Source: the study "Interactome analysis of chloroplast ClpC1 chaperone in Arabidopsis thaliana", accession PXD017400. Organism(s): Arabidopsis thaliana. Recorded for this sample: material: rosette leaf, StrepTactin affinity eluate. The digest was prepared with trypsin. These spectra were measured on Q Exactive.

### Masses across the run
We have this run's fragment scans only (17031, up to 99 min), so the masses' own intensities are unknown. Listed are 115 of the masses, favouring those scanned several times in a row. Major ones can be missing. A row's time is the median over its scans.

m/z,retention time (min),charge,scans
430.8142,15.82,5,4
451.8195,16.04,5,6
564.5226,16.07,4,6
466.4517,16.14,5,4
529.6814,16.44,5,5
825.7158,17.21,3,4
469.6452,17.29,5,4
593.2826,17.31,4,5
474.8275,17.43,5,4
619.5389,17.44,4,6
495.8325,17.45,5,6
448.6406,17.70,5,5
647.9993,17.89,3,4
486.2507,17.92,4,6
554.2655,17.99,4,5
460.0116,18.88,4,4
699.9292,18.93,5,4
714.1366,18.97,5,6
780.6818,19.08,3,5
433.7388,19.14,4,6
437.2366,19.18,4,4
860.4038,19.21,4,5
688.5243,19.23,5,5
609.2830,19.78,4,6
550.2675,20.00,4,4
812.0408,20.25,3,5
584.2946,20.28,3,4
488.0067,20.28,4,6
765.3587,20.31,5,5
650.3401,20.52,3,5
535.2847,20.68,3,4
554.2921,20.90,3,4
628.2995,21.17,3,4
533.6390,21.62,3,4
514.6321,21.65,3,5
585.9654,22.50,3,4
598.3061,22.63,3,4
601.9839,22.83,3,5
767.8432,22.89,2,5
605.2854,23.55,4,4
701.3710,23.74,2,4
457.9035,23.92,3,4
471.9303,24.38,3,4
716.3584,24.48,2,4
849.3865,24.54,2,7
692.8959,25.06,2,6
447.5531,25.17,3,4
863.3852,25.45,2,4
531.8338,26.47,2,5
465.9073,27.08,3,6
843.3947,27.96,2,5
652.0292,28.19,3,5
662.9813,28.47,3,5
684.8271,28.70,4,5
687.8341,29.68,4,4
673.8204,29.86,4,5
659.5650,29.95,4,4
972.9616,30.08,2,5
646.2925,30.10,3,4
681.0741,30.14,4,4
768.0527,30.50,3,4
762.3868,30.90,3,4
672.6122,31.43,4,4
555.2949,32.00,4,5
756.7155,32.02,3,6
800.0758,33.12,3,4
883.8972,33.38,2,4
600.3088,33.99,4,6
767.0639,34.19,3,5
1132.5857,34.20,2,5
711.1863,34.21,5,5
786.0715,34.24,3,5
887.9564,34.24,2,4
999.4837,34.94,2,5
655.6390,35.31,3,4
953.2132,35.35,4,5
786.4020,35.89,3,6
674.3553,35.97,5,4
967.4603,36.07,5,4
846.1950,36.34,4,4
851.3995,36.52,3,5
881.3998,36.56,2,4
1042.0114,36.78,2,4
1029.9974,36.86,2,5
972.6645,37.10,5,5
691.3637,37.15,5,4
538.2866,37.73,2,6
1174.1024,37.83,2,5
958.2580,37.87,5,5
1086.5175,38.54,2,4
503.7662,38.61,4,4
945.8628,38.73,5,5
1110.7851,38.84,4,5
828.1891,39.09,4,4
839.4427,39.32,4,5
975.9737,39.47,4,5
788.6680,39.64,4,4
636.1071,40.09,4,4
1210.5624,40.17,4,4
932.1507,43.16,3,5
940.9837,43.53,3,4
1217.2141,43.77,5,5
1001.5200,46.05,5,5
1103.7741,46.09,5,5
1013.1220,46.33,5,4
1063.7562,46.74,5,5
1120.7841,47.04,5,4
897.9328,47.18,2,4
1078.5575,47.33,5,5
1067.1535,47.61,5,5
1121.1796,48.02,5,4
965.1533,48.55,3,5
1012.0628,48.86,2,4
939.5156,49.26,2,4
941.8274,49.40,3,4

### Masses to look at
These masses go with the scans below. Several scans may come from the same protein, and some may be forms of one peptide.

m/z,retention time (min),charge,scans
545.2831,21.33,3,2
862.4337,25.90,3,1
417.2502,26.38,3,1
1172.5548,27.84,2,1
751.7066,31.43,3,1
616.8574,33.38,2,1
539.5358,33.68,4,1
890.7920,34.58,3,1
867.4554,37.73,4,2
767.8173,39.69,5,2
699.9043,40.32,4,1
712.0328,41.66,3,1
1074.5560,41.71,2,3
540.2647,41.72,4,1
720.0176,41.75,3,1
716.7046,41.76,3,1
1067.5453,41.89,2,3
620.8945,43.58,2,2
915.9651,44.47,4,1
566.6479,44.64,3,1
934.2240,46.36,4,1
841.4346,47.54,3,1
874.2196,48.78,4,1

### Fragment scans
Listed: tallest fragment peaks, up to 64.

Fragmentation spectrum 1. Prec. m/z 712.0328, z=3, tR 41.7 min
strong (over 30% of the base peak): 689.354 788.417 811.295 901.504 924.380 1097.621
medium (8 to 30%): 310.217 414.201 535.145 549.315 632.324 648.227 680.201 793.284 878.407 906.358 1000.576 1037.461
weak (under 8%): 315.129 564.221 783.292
Fragment assignments:
| m/z | ion |
|---|---|
| 1097.621 | y11 |
| 901.504 | y9 |
| 788.417 | y8 |
| 689.354 | y7 |
| 924.380 | b8 |
| 811.295 | b7 |
| 1037.461 | b9 |
| 906.358 | b8-H2O |
| 1000.576 | y10 |
| 793.284 | b7-H2O |
| 549.315 | y11^2 |
| 632.324 | y6 |
| 648.227 | b6 |
| 315.129 | int GDAA |
Proposed peptide: ISC[Carbamidomethyl]DGDYLLPVIVGDAAVEK
Confidence: 0.90
From: Wound-responsive family protein (At5g66050, Q8GWL4)

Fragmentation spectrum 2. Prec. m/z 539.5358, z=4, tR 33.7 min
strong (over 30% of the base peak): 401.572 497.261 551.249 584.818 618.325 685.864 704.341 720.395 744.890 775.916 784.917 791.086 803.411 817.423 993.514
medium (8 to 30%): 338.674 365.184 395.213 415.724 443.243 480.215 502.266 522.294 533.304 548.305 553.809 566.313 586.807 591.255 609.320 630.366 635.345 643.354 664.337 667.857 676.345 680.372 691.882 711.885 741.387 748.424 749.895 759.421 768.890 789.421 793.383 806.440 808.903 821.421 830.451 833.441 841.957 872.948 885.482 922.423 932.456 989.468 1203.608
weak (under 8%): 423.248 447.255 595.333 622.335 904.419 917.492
Fragment assignments:
| m/z | ion |
|---|---|
| 618.325 | y10^2 |
| 803.411 | b7-H2O |
| 497.261 | y8^2 |
| 993.514 | y8 |
| 830.451 | y7 |
| 759.421 | y6 |
| 553.809 | y9^2 |
| 768.890 | y13^2 |
| 630.366 | y5 |
| 609.320 | y10-H2O^2 |
| 667.857 | y11^2 |
| 415.724 | y7^2 |
| 821.421 | b7 |
Proposed peptide: FKFPVDSVELYAEKVNNR
Confidence: 0.99
From: Small ribosomal subunit protein uS3z (RPS3A, Q9SIP7) (or a close relative)

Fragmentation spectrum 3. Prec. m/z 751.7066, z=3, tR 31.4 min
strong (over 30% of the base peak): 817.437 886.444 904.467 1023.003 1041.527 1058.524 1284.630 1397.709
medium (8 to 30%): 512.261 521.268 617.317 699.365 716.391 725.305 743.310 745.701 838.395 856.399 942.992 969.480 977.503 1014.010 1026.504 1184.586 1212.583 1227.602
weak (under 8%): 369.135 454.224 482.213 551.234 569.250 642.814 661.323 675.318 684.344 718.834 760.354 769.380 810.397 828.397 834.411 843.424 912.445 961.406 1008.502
Fragment assignments:
| m/z | ion |
|---|---|
| 1284.630 | y11 |
| 904.467 | y8 |
| 1041.527 | y9 |
| 1023.003 | y18^2 |
| 1397.709 | y12 |
| 817.437 | y7 |
| 1058.524 | y19^2 |
| 886.444 | y16^2 |
| 745.701 | precursor-H2O^3 |
| 1227.602 | y10 |
| 1212.583 | b11 |
| 1026.504 | b10 |
| 617.317 | y5 |
| 521.268 | y9^2 |
| 856.399 | b8 |
| 838.395 | b8-H2O |
| 1184.586 | a11 |
| 716.391 | y6 |
| 942.992 | y17^2 |
| 743.310 | b7 |
| 1014.010 | y18-H2O^2 |
| 725.305 | b7-H2O |
| 512.261 | y9-H2O^2 |
| 969.480 | b9 |
| 699.365 | y12^2 |
| 642.814 | y11^2 |
| 675.318 | b12^2 |
| 369.135 | b3 |
| 769.380 | b14^2 |
| 718.834 | b13^2 |
| 482.213 | b4 |
| 1008.502 | b10-H2O |
| 834.411 | y15-NH3^2 |
| 760.354 | b14-H2O^2 |
| 454.224 | a4 |
| 551.234 | b5-H2O |
| 569.250 | b5 |
Proposed peptide: HAC[Carbamidomethyl]ISSSIIGWHSTVGQWAR
Confidence: 0.99
From: Mannose-1-phosphate guanylyltransferase 1 (CYT1, O22287)

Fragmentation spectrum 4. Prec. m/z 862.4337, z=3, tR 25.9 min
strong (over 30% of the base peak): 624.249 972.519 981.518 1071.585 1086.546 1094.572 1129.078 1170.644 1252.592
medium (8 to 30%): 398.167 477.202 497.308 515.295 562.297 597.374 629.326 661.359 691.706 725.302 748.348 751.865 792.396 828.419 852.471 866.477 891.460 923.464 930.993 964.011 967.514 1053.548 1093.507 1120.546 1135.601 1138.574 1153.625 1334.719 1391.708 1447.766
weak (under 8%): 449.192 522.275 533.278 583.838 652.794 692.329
Fragment assignments:
| m/z | ion |
|---|---|
| 1129.078 | b21-H2O^2 |
| 1170.644 | b11 |
| 972.519 | b9 |
| 624.249 | y5 |
| 981.518 | b18^2 |
| 1071.585 | b10 |
| 1252.592 | y11 |
| 1094.572 | b20^2 |
| 725.302 | y6 |
| 866.477 | b16^2 |
| 1447.766 | b13 |
| 1153.625 | b11-NH3 |
| 930.993 | b17^2 |
| 477.202 | int PESY |
| 1053.548 | b10-H2O |
| 597.374 | b5 |
Proposed peptide: LKNLQNSSSVVYNKGVETPESYE
Confidence: 0.90
From: Wound-responsive family protein (At5g66050, Q8GWL4)

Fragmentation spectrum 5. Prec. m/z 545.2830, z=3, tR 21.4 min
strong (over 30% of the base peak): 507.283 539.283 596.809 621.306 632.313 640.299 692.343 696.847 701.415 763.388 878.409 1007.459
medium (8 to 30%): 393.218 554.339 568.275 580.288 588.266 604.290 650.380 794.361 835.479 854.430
Fragment assignments:
| m/z | ion |
|---|---|
| 1007.459 | y9 |
| 640.299 | y12^2 |
| 878.409 | y8 |
| 539.283 | precursor-H2O^3 |
| 621.306 | y5 |
| 692.343 | y6 |
| 763.388 | y7 |
| 696.847 | y13^2 |
| 568.275 | y10^2 |
| 588.266 | y11-NH3^2 |
| 393.218 | y3 |
| 854.430 | b8-NH3 |
| 604.290 | y5-NH3 |
Proposed peptide: QLISGKEDAANNFAR
Confidence: 0.99
From: Tubulin alpha-6 chain (TUBA6, P29511) (or a close relative)

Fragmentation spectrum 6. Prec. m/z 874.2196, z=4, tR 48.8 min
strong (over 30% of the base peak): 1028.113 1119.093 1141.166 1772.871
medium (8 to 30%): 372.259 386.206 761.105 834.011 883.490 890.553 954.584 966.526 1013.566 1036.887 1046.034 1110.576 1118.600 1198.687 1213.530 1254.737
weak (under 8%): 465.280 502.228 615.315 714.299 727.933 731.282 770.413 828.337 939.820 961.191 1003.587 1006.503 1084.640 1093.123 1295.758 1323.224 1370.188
Fragment assignments:
| m/z | ion |
|---|---|
| 1141.166 | y20^2 |
| 1028.113 | y18^2 |
| 372.259 | y3 |
| 1036.887 | y28^3 |
| 1254.737 | y11 |
| 1213.530 | b12 |
| 954.584 | y17^2 |
| 834.011 | y15^2 |
| 761.105 | y20^3 |
| 386.206 | b4 |
| 1013.566 | y9 |
| 890.553 | y16^2 |
| 502.228 | int PEFQ |
| 727.933 | y13^2 |
| 615.315 | int PEFQI |
Proposed peptide: TGQVPDPTSTDNPEFQIVLSIIKEGLQVDPKK
Confidence: 0.90
From: Adenosylhomocysteinase 1 (SAHH1, O23255)

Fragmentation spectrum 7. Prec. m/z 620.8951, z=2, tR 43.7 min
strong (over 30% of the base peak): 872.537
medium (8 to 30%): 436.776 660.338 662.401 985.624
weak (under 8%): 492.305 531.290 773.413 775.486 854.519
Fragment assignments:
| m/z | ion |
|---|---|
| 872.537 | y8 |
| 662.401 | y6 |
| 436.776 | y8^2 |
| 985.624 | y9 |
| 775.486 | y7 |
Proposed peptide: VGVLPIGLGFLR
Confidence: 0.90
From: Wound-responsive family protein (At5g66050, Q8GWL4)

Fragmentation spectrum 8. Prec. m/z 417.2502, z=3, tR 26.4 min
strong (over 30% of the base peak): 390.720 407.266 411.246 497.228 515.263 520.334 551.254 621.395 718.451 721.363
Fragment assignments:
| m/z | ion |
|---|---|
| 407.266 | y3 |
| 718.451 | y6 |
| 515.263 | b4-NH3 |
| 621.395 | y5 |
| 411.246 | precursor-H2O^3 |
Proposed peptide: QFKQPTIFLK
Confidence: 0.90
From: Wound-responsive family protein (At5g66050, Q8GWL4)

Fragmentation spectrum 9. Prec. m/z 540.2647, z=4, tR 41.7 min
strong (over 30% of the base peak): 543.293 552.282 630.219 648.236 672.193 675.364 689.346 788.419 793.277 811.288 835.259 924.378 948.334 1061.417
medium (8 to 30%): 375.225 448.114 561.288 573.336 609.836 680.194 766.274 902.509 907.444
Fragment assignments:
| m/z | ion |
|---|---|
| 1061.417 | b9 |
| 689.346 | y7 |
| 948.334 | b8 |
| 835.259 | b7 |
| 672.193 | b6 |
| 788.419 | y8 |
| 375.225 | y3 |
Proposed peptide: ISC[Carbamidomethyl]DGDYLLPVIVGDAAVEK and an aluminium ion in place of three protons (+23.958 Da), position not fixed by the fragments
Confidence: 0.40
From: Wound-responsive family protein (At5g66050, Q8GWL4), if the peptide is right

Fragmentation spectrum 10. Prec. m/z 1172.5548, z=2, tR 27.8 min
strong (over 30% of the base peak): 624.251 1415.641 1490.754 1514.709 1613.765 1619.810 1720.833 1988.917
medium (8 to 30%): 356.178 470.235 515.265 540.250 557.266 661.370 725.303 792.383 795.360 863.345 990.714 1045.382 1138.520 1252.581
Compared with scan 4, the neutral mass is about 241.18 Da lighter. Shared peaks include that scan's y5, y6 and y11.
Fragment assignments:
| m/z | ion |
|---|---|
| 1988.917 | y18 |
| 1415.641 | y12 |
| 624.251 | y5 |
| 1720.833 | b16 |
| 1613.765 | y14 |
| 1619.810 | b15 |
| 1490.754 | b14 |
| 1514.709 | y13 |
| 725.303 | y6 |
| 1252.581 | y11 |
| 1138.520 | y10 |
| 557.266 | b5 |
| 470.235 | b4 |
| 540.250 | b5-NH3 |
Proposed peptide: NLQNSSSVVYNKGVETPESYE
Confidence: 0.99
From: Wound-responsive family protein (At5g66050, Q8GWL4)

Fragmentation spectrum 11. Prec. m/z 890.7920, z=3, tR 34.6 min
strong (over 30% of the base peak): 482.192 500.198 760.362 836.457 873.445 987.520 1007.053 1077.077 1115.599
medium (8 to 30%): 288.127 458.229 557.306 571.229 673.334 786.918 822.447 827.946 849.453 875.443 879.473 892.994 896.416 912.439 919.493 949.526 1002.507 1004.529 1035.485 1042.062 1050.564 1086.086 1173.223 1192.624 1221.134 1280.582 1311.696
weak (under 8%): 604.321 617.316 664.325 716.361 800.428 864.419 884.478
Fragment assignments:
| m/z | ion |
|---|---|
| 500.198 | y5 |
| 836.457 | b16^2 |
| 987.520 | b10 |
| 1007.053 | b19^2 |
| 482.192 | y5-H2O |
| 1115.599 | b11 |
| 1077.077 | b21-H2O^2 |
| 949.526 | b18^2 |
| 892.994 | b17^2 |
| 1042.062 | b20-NH3^2 |
| 1086.086 | b21^2 |
| 786.918 | b15^2 |
| 557.306 | int PVFNV |
| 1311.696 | b13 |
| 827.946 | b16-NH3^2 |
| 571.229 | y6 |
| 1050.564 | b20^2 |
| 604.321 | b6 |
| 884.478 | b17-NH3^2 |
Proposed peptide: IGYGGRPQSAKPVFNVILDSAPDGPD
Confidence: 0.90
From: Wound-responsive family protein (At5g66050, Q8GWL4)

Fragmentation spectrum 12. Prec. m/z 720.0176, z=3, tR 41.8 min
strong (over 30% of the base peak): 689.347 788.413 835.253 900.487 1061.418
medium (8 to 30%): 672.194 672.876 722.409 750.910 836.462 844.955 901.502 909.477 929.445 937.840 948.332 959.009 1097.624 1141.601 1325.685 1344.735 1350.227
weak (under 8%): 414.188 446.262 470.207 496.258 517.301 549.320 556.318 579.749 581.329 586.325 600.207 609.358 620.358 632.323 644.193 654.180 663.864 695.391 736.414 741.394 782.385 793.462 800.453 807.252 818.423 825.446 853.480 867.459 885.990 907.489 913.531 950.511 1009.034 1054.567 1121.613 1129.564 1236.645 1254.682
Compared with scan 1, this peptide measures about 23.95 Da heavier. Shared peaks include that scan's y6, y7, y8, y9, y11 and y11^2. Shifted by that mass: scan 1's b6 to 672.194, b7 to 835.253, b8 to 948.332, b9 to 1061.418.
Fragment assignments:
| m/z | ion |
|---|---|
| 788.413 | y8 |
| 1061.418 | b9 |
| 689.347 | y7 |
| 835.253 | b7 |
| 948.332 | b8 |
| 1097.624 | y11 |
| 672.194 | b6 |
| 901.502 | y9 |
| 517.301 | y5 |
| 807.252 | a7 |
| 549.320 | y11^2 |
| 654.180 | b6-H2O |
| 644.193 | a6 |
| 632.323 | y6 |
| 446.262 | y4 |
| 581.329 | int PVIVGD |
Proposed peptide: ISC[Carbamidomethyl]DGDYLLPVIVGDAAVEK plus an aluminium ion in place of three protons (+23.958 Da), site not determined
Confidence: 0.90
From: Wound-responsive family protein (At5g66050, Q8GWL4)

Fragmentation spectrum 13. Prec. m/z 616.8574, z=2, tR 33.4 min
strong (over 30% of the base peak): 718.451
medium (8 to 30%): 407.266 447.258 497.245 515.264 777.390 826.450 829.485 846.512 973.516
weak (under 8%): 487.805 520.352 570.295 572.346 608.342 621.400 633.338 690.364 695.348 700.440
Against scan 8, this peptide measures about 17.03 Da lighter. The peaks in common include scan 8's y3, y5 and y6.
Fragment assignments:
| m/z | ion |
|---|---|
| 718.451 | y6 |
| 515.264 | b4 |
| 829.485 | y7-NH3 |
| 407.266 | y3 |
| 826.450 | b7 |
| 973.516 | b8 |
| 846.512 | y7 |
| 608.342 | precursor-NH3^2 |
| 487.805 | y8^2 |
| 520.352 | y4 |
| 572.346 | int PTIFL |
| 621.400 | y5 |
| 700.440 | y6-H2O |
| 695.348 | b6-H2O |
Proposed peptide: [Gln->pyro-Glu]-QFKQPTIFLK
Confidence: 0.99
From: Wound-responsive family protein (At5g66050, Q8GWL4)

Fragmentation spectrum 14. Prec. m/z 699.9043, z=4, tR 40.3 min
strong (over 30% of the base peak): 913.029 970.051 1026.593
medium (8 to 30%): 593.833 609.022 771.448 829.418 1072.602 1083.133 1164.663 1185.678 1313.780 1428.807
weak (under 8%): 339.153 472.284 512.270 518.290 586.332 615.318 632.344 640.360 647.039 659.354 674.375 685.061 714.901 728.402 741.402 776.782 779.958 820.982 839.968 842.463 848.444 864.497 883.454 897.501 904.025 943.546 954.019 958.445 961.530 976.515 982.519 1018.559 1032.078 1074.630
Fragment assignments:
| m/z | ion |
|---|---|
| 913.029 | y16^2 |
| 970.051 | y17^2 |
| 1026.593 | y18^2 |
| 1164.663 | y20^2 |
| 1185.678 | y10 |
| 1083.133 | y19^2 |
| 609.022 | y16^3 |
| 1072.602 | y9 |
| 1428.807 | y12 |
| 771.448 | y13^2 |
| 1313.780 | y11 |
| 820.982 | y14^2 |
| 776.782 | y20^3 |
| 864.497 | y15^2 |
| 647.039 | y17^3 |
| 904.025 | y16-H2O^2 |
| 943.546 | y8 |
| 961.530 | y17-NH3^2 |
| 674.375 | y6 |
| 472.284 | y8^2 |
| 728.402 | b7-NH3 |
| 1074.630 | y19-NH3^2 |
| 615.318 | b6-NH3 |
| 714.901 | y12^2 |
| 512.270 | int PSVLD |
| 632.344 | b6 |
Proposed peptide: INAGIYLLNPSVLDKIELRPTSIEK
Confidence: 0.99
From: Mannose-1-phosphate guanylyltransferase 1 (CYT1, O22287)

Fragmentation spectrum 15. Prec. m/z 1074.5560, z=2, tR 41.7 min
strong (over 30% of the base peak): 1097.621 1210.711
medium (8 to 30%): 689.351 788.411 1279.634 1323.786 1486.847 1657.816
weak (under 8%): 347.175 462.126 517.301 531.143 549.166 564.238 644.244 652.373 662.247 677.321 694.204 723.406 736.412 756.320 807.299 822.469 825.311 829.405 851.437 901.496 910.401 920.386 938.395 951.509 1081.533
Fragment assignments: none made
Proposed peptide: unassigned

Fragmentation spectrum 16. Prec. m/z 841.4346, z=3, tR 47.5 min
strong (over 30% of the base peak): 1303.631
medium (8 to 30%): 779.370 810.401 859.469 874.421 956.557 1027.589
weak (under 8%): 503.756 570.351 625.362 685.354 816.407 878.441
Fragment assignments:
| m/z | ion |
|---|---|
| 1303.631 | y11 |
| 859.469 | b9 |
| 816.407 | y7 |
| 625.362 | b7 |
| 685.354 | y6 |
Proposed peptide: IAAAQGLYAM[Oxidation]VLPGFWMDIGQPR with an M+1 precursor
Confidence: 0.60
From: Mannose-1-phosphate guanylyltransferase 1 (CYT1, O22287), if the peptide is right

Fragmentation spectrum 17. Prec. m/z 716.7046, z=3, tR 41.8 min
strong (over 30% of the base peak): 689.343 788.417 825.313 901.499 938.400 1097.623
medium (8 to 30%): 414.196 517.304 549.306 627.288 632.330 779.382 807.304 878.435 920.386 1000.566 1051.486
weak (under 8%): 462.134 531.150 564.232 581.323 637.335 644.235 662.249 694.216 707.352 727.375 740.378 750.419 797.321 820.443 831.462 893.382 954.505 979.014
Fragment assignments: none made
Proposed peptide: no peptide assigned

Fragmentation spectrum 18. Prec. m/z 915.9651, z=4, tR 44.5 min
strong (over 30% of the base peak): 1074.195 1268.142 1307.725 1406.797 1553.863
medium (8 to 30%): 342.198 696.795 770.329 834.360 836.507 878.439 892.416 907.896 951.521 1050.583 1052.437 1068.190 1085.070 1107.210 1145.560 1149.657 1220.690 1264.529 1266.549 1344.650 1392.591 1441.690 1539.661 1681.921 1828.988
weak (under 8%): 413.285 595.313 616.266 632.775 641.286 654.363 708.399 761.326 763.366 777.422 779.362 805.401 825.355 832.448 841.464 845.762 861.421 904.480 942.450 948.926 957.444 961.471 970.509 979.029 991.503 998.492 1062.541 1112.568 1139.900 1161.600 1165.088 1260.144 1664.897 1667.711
Fragment assignments:
| m/z | ion |
|---|---|
| 1074.195 | y28^3 |
| 1307.725 | y12 |
| 1406.797 | y13 |
| 1553.863 | y14 |
| 342.198 | b3 |
| 1050.583 | y9 |
| 1145.560 | y30^3 |
| 1220.690 | y11 |
| 1085.070 | y19^2 |
| 1681.921 | y15 |
| 1149.657 | y10 |
| 951.521 | y8 |
| 1107.210 | y29^3 |
| 1441.690 | y25^2 |
| 1828.988 | y16 |
| 1344.650 | y23^2 |
| 1664.897 | y15-NH3 |
| 841.464 | y15^2 |
| 595.313 | y5 |
| 708.399 | y6 |
| 654.363 | y12^2 |
| 942.450 | y24^3 |
| 1165.088 | y20^2 |
| 979.029 | y17^2 |
| 961.471 | y25^3 |
| 832.448 | y15-H2O^2 |
| 970.509 | y17-NH3^2 |
Proposed peptide: LLDVPLQGHTEEC[Carbamidomethyl]PDQFQFVSAVVDKLGYEVK
Confidence: 0.99
From: Wound-responsive family protein (At5g66050, Q8GWL4)

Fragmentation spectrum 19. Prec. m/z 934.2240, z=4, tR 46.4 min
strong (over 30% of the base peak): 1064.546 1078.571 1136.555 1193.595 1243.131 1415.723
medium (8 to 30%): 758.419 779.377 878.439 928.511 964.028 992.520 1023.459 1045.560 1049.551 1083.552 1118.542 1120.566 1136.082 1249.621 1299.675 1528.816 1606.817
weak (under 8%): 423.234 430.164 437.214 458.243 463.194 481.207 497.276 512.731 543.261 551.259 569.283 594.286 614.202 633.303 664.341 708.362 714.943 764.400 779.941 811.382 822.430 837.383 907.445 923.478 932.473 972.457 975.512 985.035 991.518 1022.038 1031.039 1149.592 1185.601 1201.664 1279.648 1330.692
Fragment assignments:
| m/z | ion |
|---|---|
| 1193.595 | y22^2 |
| 1243.131 | y23^2 |
| 1136.555 | b12 |
| 1064.546 | y31^3 |
| 1078.571 | y20^2 |
| 1415.723 | y12 |
| 1299.675 | y24^2 |
| 1023.459 | b11 |
| 1136.082 | y21^2 |
| 1528.816 | y13 |
| 1083.552 | y32^3 |
| 1118.542 | b12-H2O |
| 1249.621 | b13 |
| 964.028 | y17^2 |
| 928.511 | y16^2 |
| 708.362 | y12^2 |
| 1330.692 | b14-H2O |
| 543.261 | b5 |
| 481.207 | int PGGGPD |
| 975.512 | y8-H2O |
| 437.214 | int IHEG |
| 811.382 | b9 |
Proposed peptide: ALDWGPGGGPDLIVDDGGDATLLIHEGVKAEEIFEK
Confidence: 0.90
From: Adenosylhomocysteinase 1 (SAHH1, O23255)

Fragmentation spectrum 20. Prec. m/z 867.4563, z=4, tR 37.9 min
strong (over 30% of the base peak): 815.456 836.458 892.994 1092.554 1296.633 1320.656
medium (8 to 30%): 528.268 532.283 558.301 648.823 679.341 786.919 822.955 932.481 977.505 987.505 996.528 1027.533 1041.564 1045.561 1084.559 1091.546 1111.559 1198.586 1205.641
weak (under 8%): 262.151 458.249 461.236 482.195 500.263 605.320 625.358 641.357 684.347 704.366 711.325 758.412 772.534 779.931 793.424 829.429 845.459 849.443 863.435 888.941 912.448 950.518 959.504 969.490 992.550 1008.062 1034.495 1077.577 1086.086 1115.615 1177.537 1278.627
Against scan 11, the neutral mass is about 796.44 Da heavier. The peaks in common include that scan's b10, b11, b15^2, b16^2, b17^2 and b21^2. Shifted by that mass: scan 11's y5 to 1296.633 (y12 here).
Fragment assignments:
| m/z | ion |
|---|---|
| 1296.633 | y12 |
| 836.458 | b16^2 |
| 892.994 | b17^2 |
| 815.456 | y7 |
| 648.823 | y12^2 |
| 1084.559 | y10 |
| 1041.564 | b20-H2O^2 |
| 987.505 | b10 |
| 786.919 | b15^2 |
| 1027.533 | y9 |
| 558.301 | b11^2 |
| 1086.086 | b21^2 |
| 1077.577 | b21-NH3^2 |
| 1278.627 | y12-H2O |
| 1115.615 | b11 |
| 829.429 | b8 |
| 684.347 | y13^2 |
| 605.320 | y5 |
| 969.490 | b10-H2O |
| 500.263 | y4-H2O |
Proposed peptide: IGYGGRPQSAKPVFNVILDSAPDGPDPLSEELK
Confidence: 0.90
From: Wound-responsive family protein (At5g66050, Q8GWL4)

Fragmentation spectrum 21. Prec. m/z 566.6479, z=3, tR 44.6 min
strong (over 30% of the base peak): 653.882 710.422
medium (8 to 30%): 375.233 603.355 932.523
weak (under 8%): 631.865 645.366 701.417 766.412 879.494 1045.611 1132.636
Fragment assignments:
| m/z | ion |
|---|---|
| 653.882 | y11^2 |
| 710.422 | y12^2 |
| 603.355 | y5 |
| 375.233 | y3 |
| 932.523 | b8 |
| 879.494 | y7 |
| 701.417 | y12-H2O^2 |
| 766.412 | y6 |
| 645.366 | y11-NH3^2 |
Proposed peptide: DYITGLRLYLDSLR
Confidence: 0.90
From: Mannose-1-phosphate guanylyltransferase 1 (CYT1, O22287) (or a close relative)

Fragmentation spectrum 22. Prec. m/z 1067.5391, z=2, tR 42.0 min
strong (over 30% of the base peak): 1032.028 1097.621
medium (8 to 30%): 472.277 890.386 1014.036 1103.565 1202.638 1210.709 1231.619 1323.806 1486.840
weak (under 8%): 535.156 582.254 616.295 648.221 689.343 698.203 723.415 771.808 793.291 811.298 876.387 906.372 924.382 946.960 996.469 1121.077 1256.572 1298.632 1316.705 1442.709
The same neutral mass as scan 1, in a different charge state and at about the same time. Recurring here: that scan's b6, b7, b8, y7 and y11.
Fragment assignments:
| m/z | ion |
|---|---|
| 1097.621 | y11 |
| 1210.709 | y12 |
| 1486.840 | y14 |
| 1323.806 | y13 |
| 811.298 | b7 |
| 924.382 | b8 |
| 793.291 | b7-H2O |
| 689.343 | y7 |
| 906.372 | b8-H2O |
| 648.221 | b6 |
Proposed peptide: ISC[Carbamidomethyl]DGDYLLPVIVGDAAVEK
Confidence: 0.90
From: Wound-responsive family protein (At5g66050, Q8GWL4)

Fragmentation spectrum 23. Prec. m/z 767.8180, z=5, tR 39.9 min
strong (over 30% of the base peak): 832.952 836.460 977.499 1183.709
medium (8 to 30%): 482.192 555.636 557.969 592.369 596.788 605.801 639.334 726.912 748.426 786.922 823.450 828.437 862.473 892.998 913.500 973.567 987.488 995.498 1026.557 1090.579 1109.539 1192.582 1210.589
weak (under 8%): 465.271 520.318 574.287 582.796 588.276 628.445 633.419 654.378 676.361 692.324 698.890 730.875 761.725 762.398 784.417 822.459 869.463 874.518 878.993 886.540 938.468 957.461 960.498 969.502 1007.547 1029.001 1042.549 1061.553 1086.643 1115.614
Against scan 20, this peptide measures about 368.26 Da heavier. Recurring here: scan 20's b10, b11, b15^2, b16^2 and b17^2. Shifted by that mass, divided by the ion's charge: that scan's y5 to 973.567 (y8 here), y7 to 1183.709 (y10 here), y12^2 to 832.952 (y15^2 here).
Fragment assignments:
| m/z | ion |
|---|---|
| 832.952 | y15^2 |
| 1183.709 | y10 |
| 836.460 | b16^2 |
| 892.998 | b17^2 |
| 726.912 | y13^2 |
| 555.636 | y15^3 |
| 482.192 | int PDGPD |
| 987.488 | b10 |
| 973.567 | y8 |
| 786.922 | b15^2 |
| 557.969 | b16^3 |
| 784.417 | y14^2 |
| 960.498 | y18-H2O^2 |
| 1115.614 | b11 |
| 1086.643 | y9 |
| 969.502 | y18^2 |
| 886.540 | y7 |
| 628.445 | y5 |
Proposed peptide: IGYGGRPQSAKPVFNVILDSAPDGPDPLSEELKLVR
Confidence: 0.90
From: Wound-responsive family protein (At5g66050, Q8GWL4)

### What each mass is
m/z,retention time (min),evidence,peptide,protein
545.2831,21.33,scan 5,QLISGKEDAANNFAR,TUBA6 (or a close relative)
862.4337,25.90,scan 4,LKNLQNSSSVVYNKGVETPESYE,Wound-responsive family protein (Q8GWL4)
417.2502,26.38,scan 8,QFKQPTIFLK,Wound-responsive family protein (Q8GWL4)
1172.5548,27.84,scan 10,NLQNSSSVVYNKGVETPESYE,Wound-responsive family protein (Q8GWL4)
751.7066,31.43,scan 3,HAC[Carbamidomethyl]ISSSIIGWHSTVGQWAR,CYT1
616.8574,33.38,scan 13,[Gln->pyro-Glu]-QFKQPTIFLK,Wound-responsive family protein (Q8GWL4)
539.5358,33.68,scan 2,FKFPVDSVELYAEKVNNR,RPS3A (or a close relative)
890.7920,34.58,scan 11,IGYGGRPQSAKPVFNVILDSAPDGPD,Wound-responsive family protein (Q8GWL4)
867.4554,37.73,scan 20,IGYGGRPQSAKPVFNVILDSAPDGPDPLSEELK,Wound-responsive family protein (Q8GWL4)
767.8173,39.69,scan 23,IGYGGRPQSAKPVFNVILDSAPDGPDPLSEELKLVR,Wound-responsive family protein (Q8GWL4)
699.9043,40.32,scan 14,INAGIYLLNPSVLDKIELRPTSIEK,CYT1
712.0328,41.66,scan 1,ISC[Carbamidomethyl]DGDYLLPVIVGDAAVEK,Wound-responsive family protein (Q8GWL4)
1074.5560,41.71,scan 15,not assigned,-
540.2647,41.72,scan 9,ISC[Carbamidomethyl]DGDYLLPVIVGDAAVEK with an aluminium ion in place of three protons (+23.958 Da) (unlocalised) (only a guess),"Wound-responsive family protein (Q8GWL4), if the peptide is right"
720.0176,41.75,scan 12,ISC[Carbamidomethyl]DGDYLLPVIVGDAAVEK + an aluminium ion in place of three protons (+23.958 Da) (site open),Wound-responsive family protein (Q8GWL4)
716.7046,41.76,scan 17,not assigned,-
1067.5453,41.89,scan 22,ISC[Carbamidomethyl]DGDYLLPVIVGDAAVEK,Wound-responsive family protein (Q8GWL4)
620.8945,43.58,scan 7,VGVLPIGLGFLR,Wound-responsive family protein (Q8GWL4)
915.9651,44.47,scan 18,LLDVPLQGHTEEC[Carbamidomethyl]PDQFQFVSAVVDKLGYEVK,Wound-responsive family protein (Q8GWL4)
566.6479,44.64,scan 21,DYITGLRLYLDSLR,CYT1 (or a close relative)
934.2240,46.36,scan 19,ALDWGPGGGPDLIVDDGGDATLLIHEGVKAEEIFEK,SAHH1
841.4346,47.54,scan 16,IAAAQGLYAM[Oxidation]VLPGFWMDIGQPR with an M+1 precursor (uncertain),"CYT1, if the peptide is right"
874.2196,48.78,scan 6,TGQVPDPTSTDNPEFQIVLSIIKEGLQVDPKK,SAHH1

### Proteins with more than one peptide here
- Scans 1, 4, 7, 8, 10, 11, 12, 13, 18, 20, 22 and 23: 9 peptides of Wound-responsive family protein (At5g66050, Q8GWL4). These scans cover residues 128-201, 262-297 and 318-340 of its 340 residues. Scan 9 may belong here too.
- Scans 3, 14 and 21: 3 peptides of Mannose-1-phosphate guanylyltransferase 1 (CYT1, O22287). These scans cover residues 172-196, 225-238 and 301-320 of its 361 residues. 1 of the peptides could also come from a close relative. Scan 16 may belong here too.
- Scans 6 and 19: 2 peptides of Adenosylhomocysteinase 1 (SAHH1, O23255). These scans cover residues 124-191 of its 485 residues.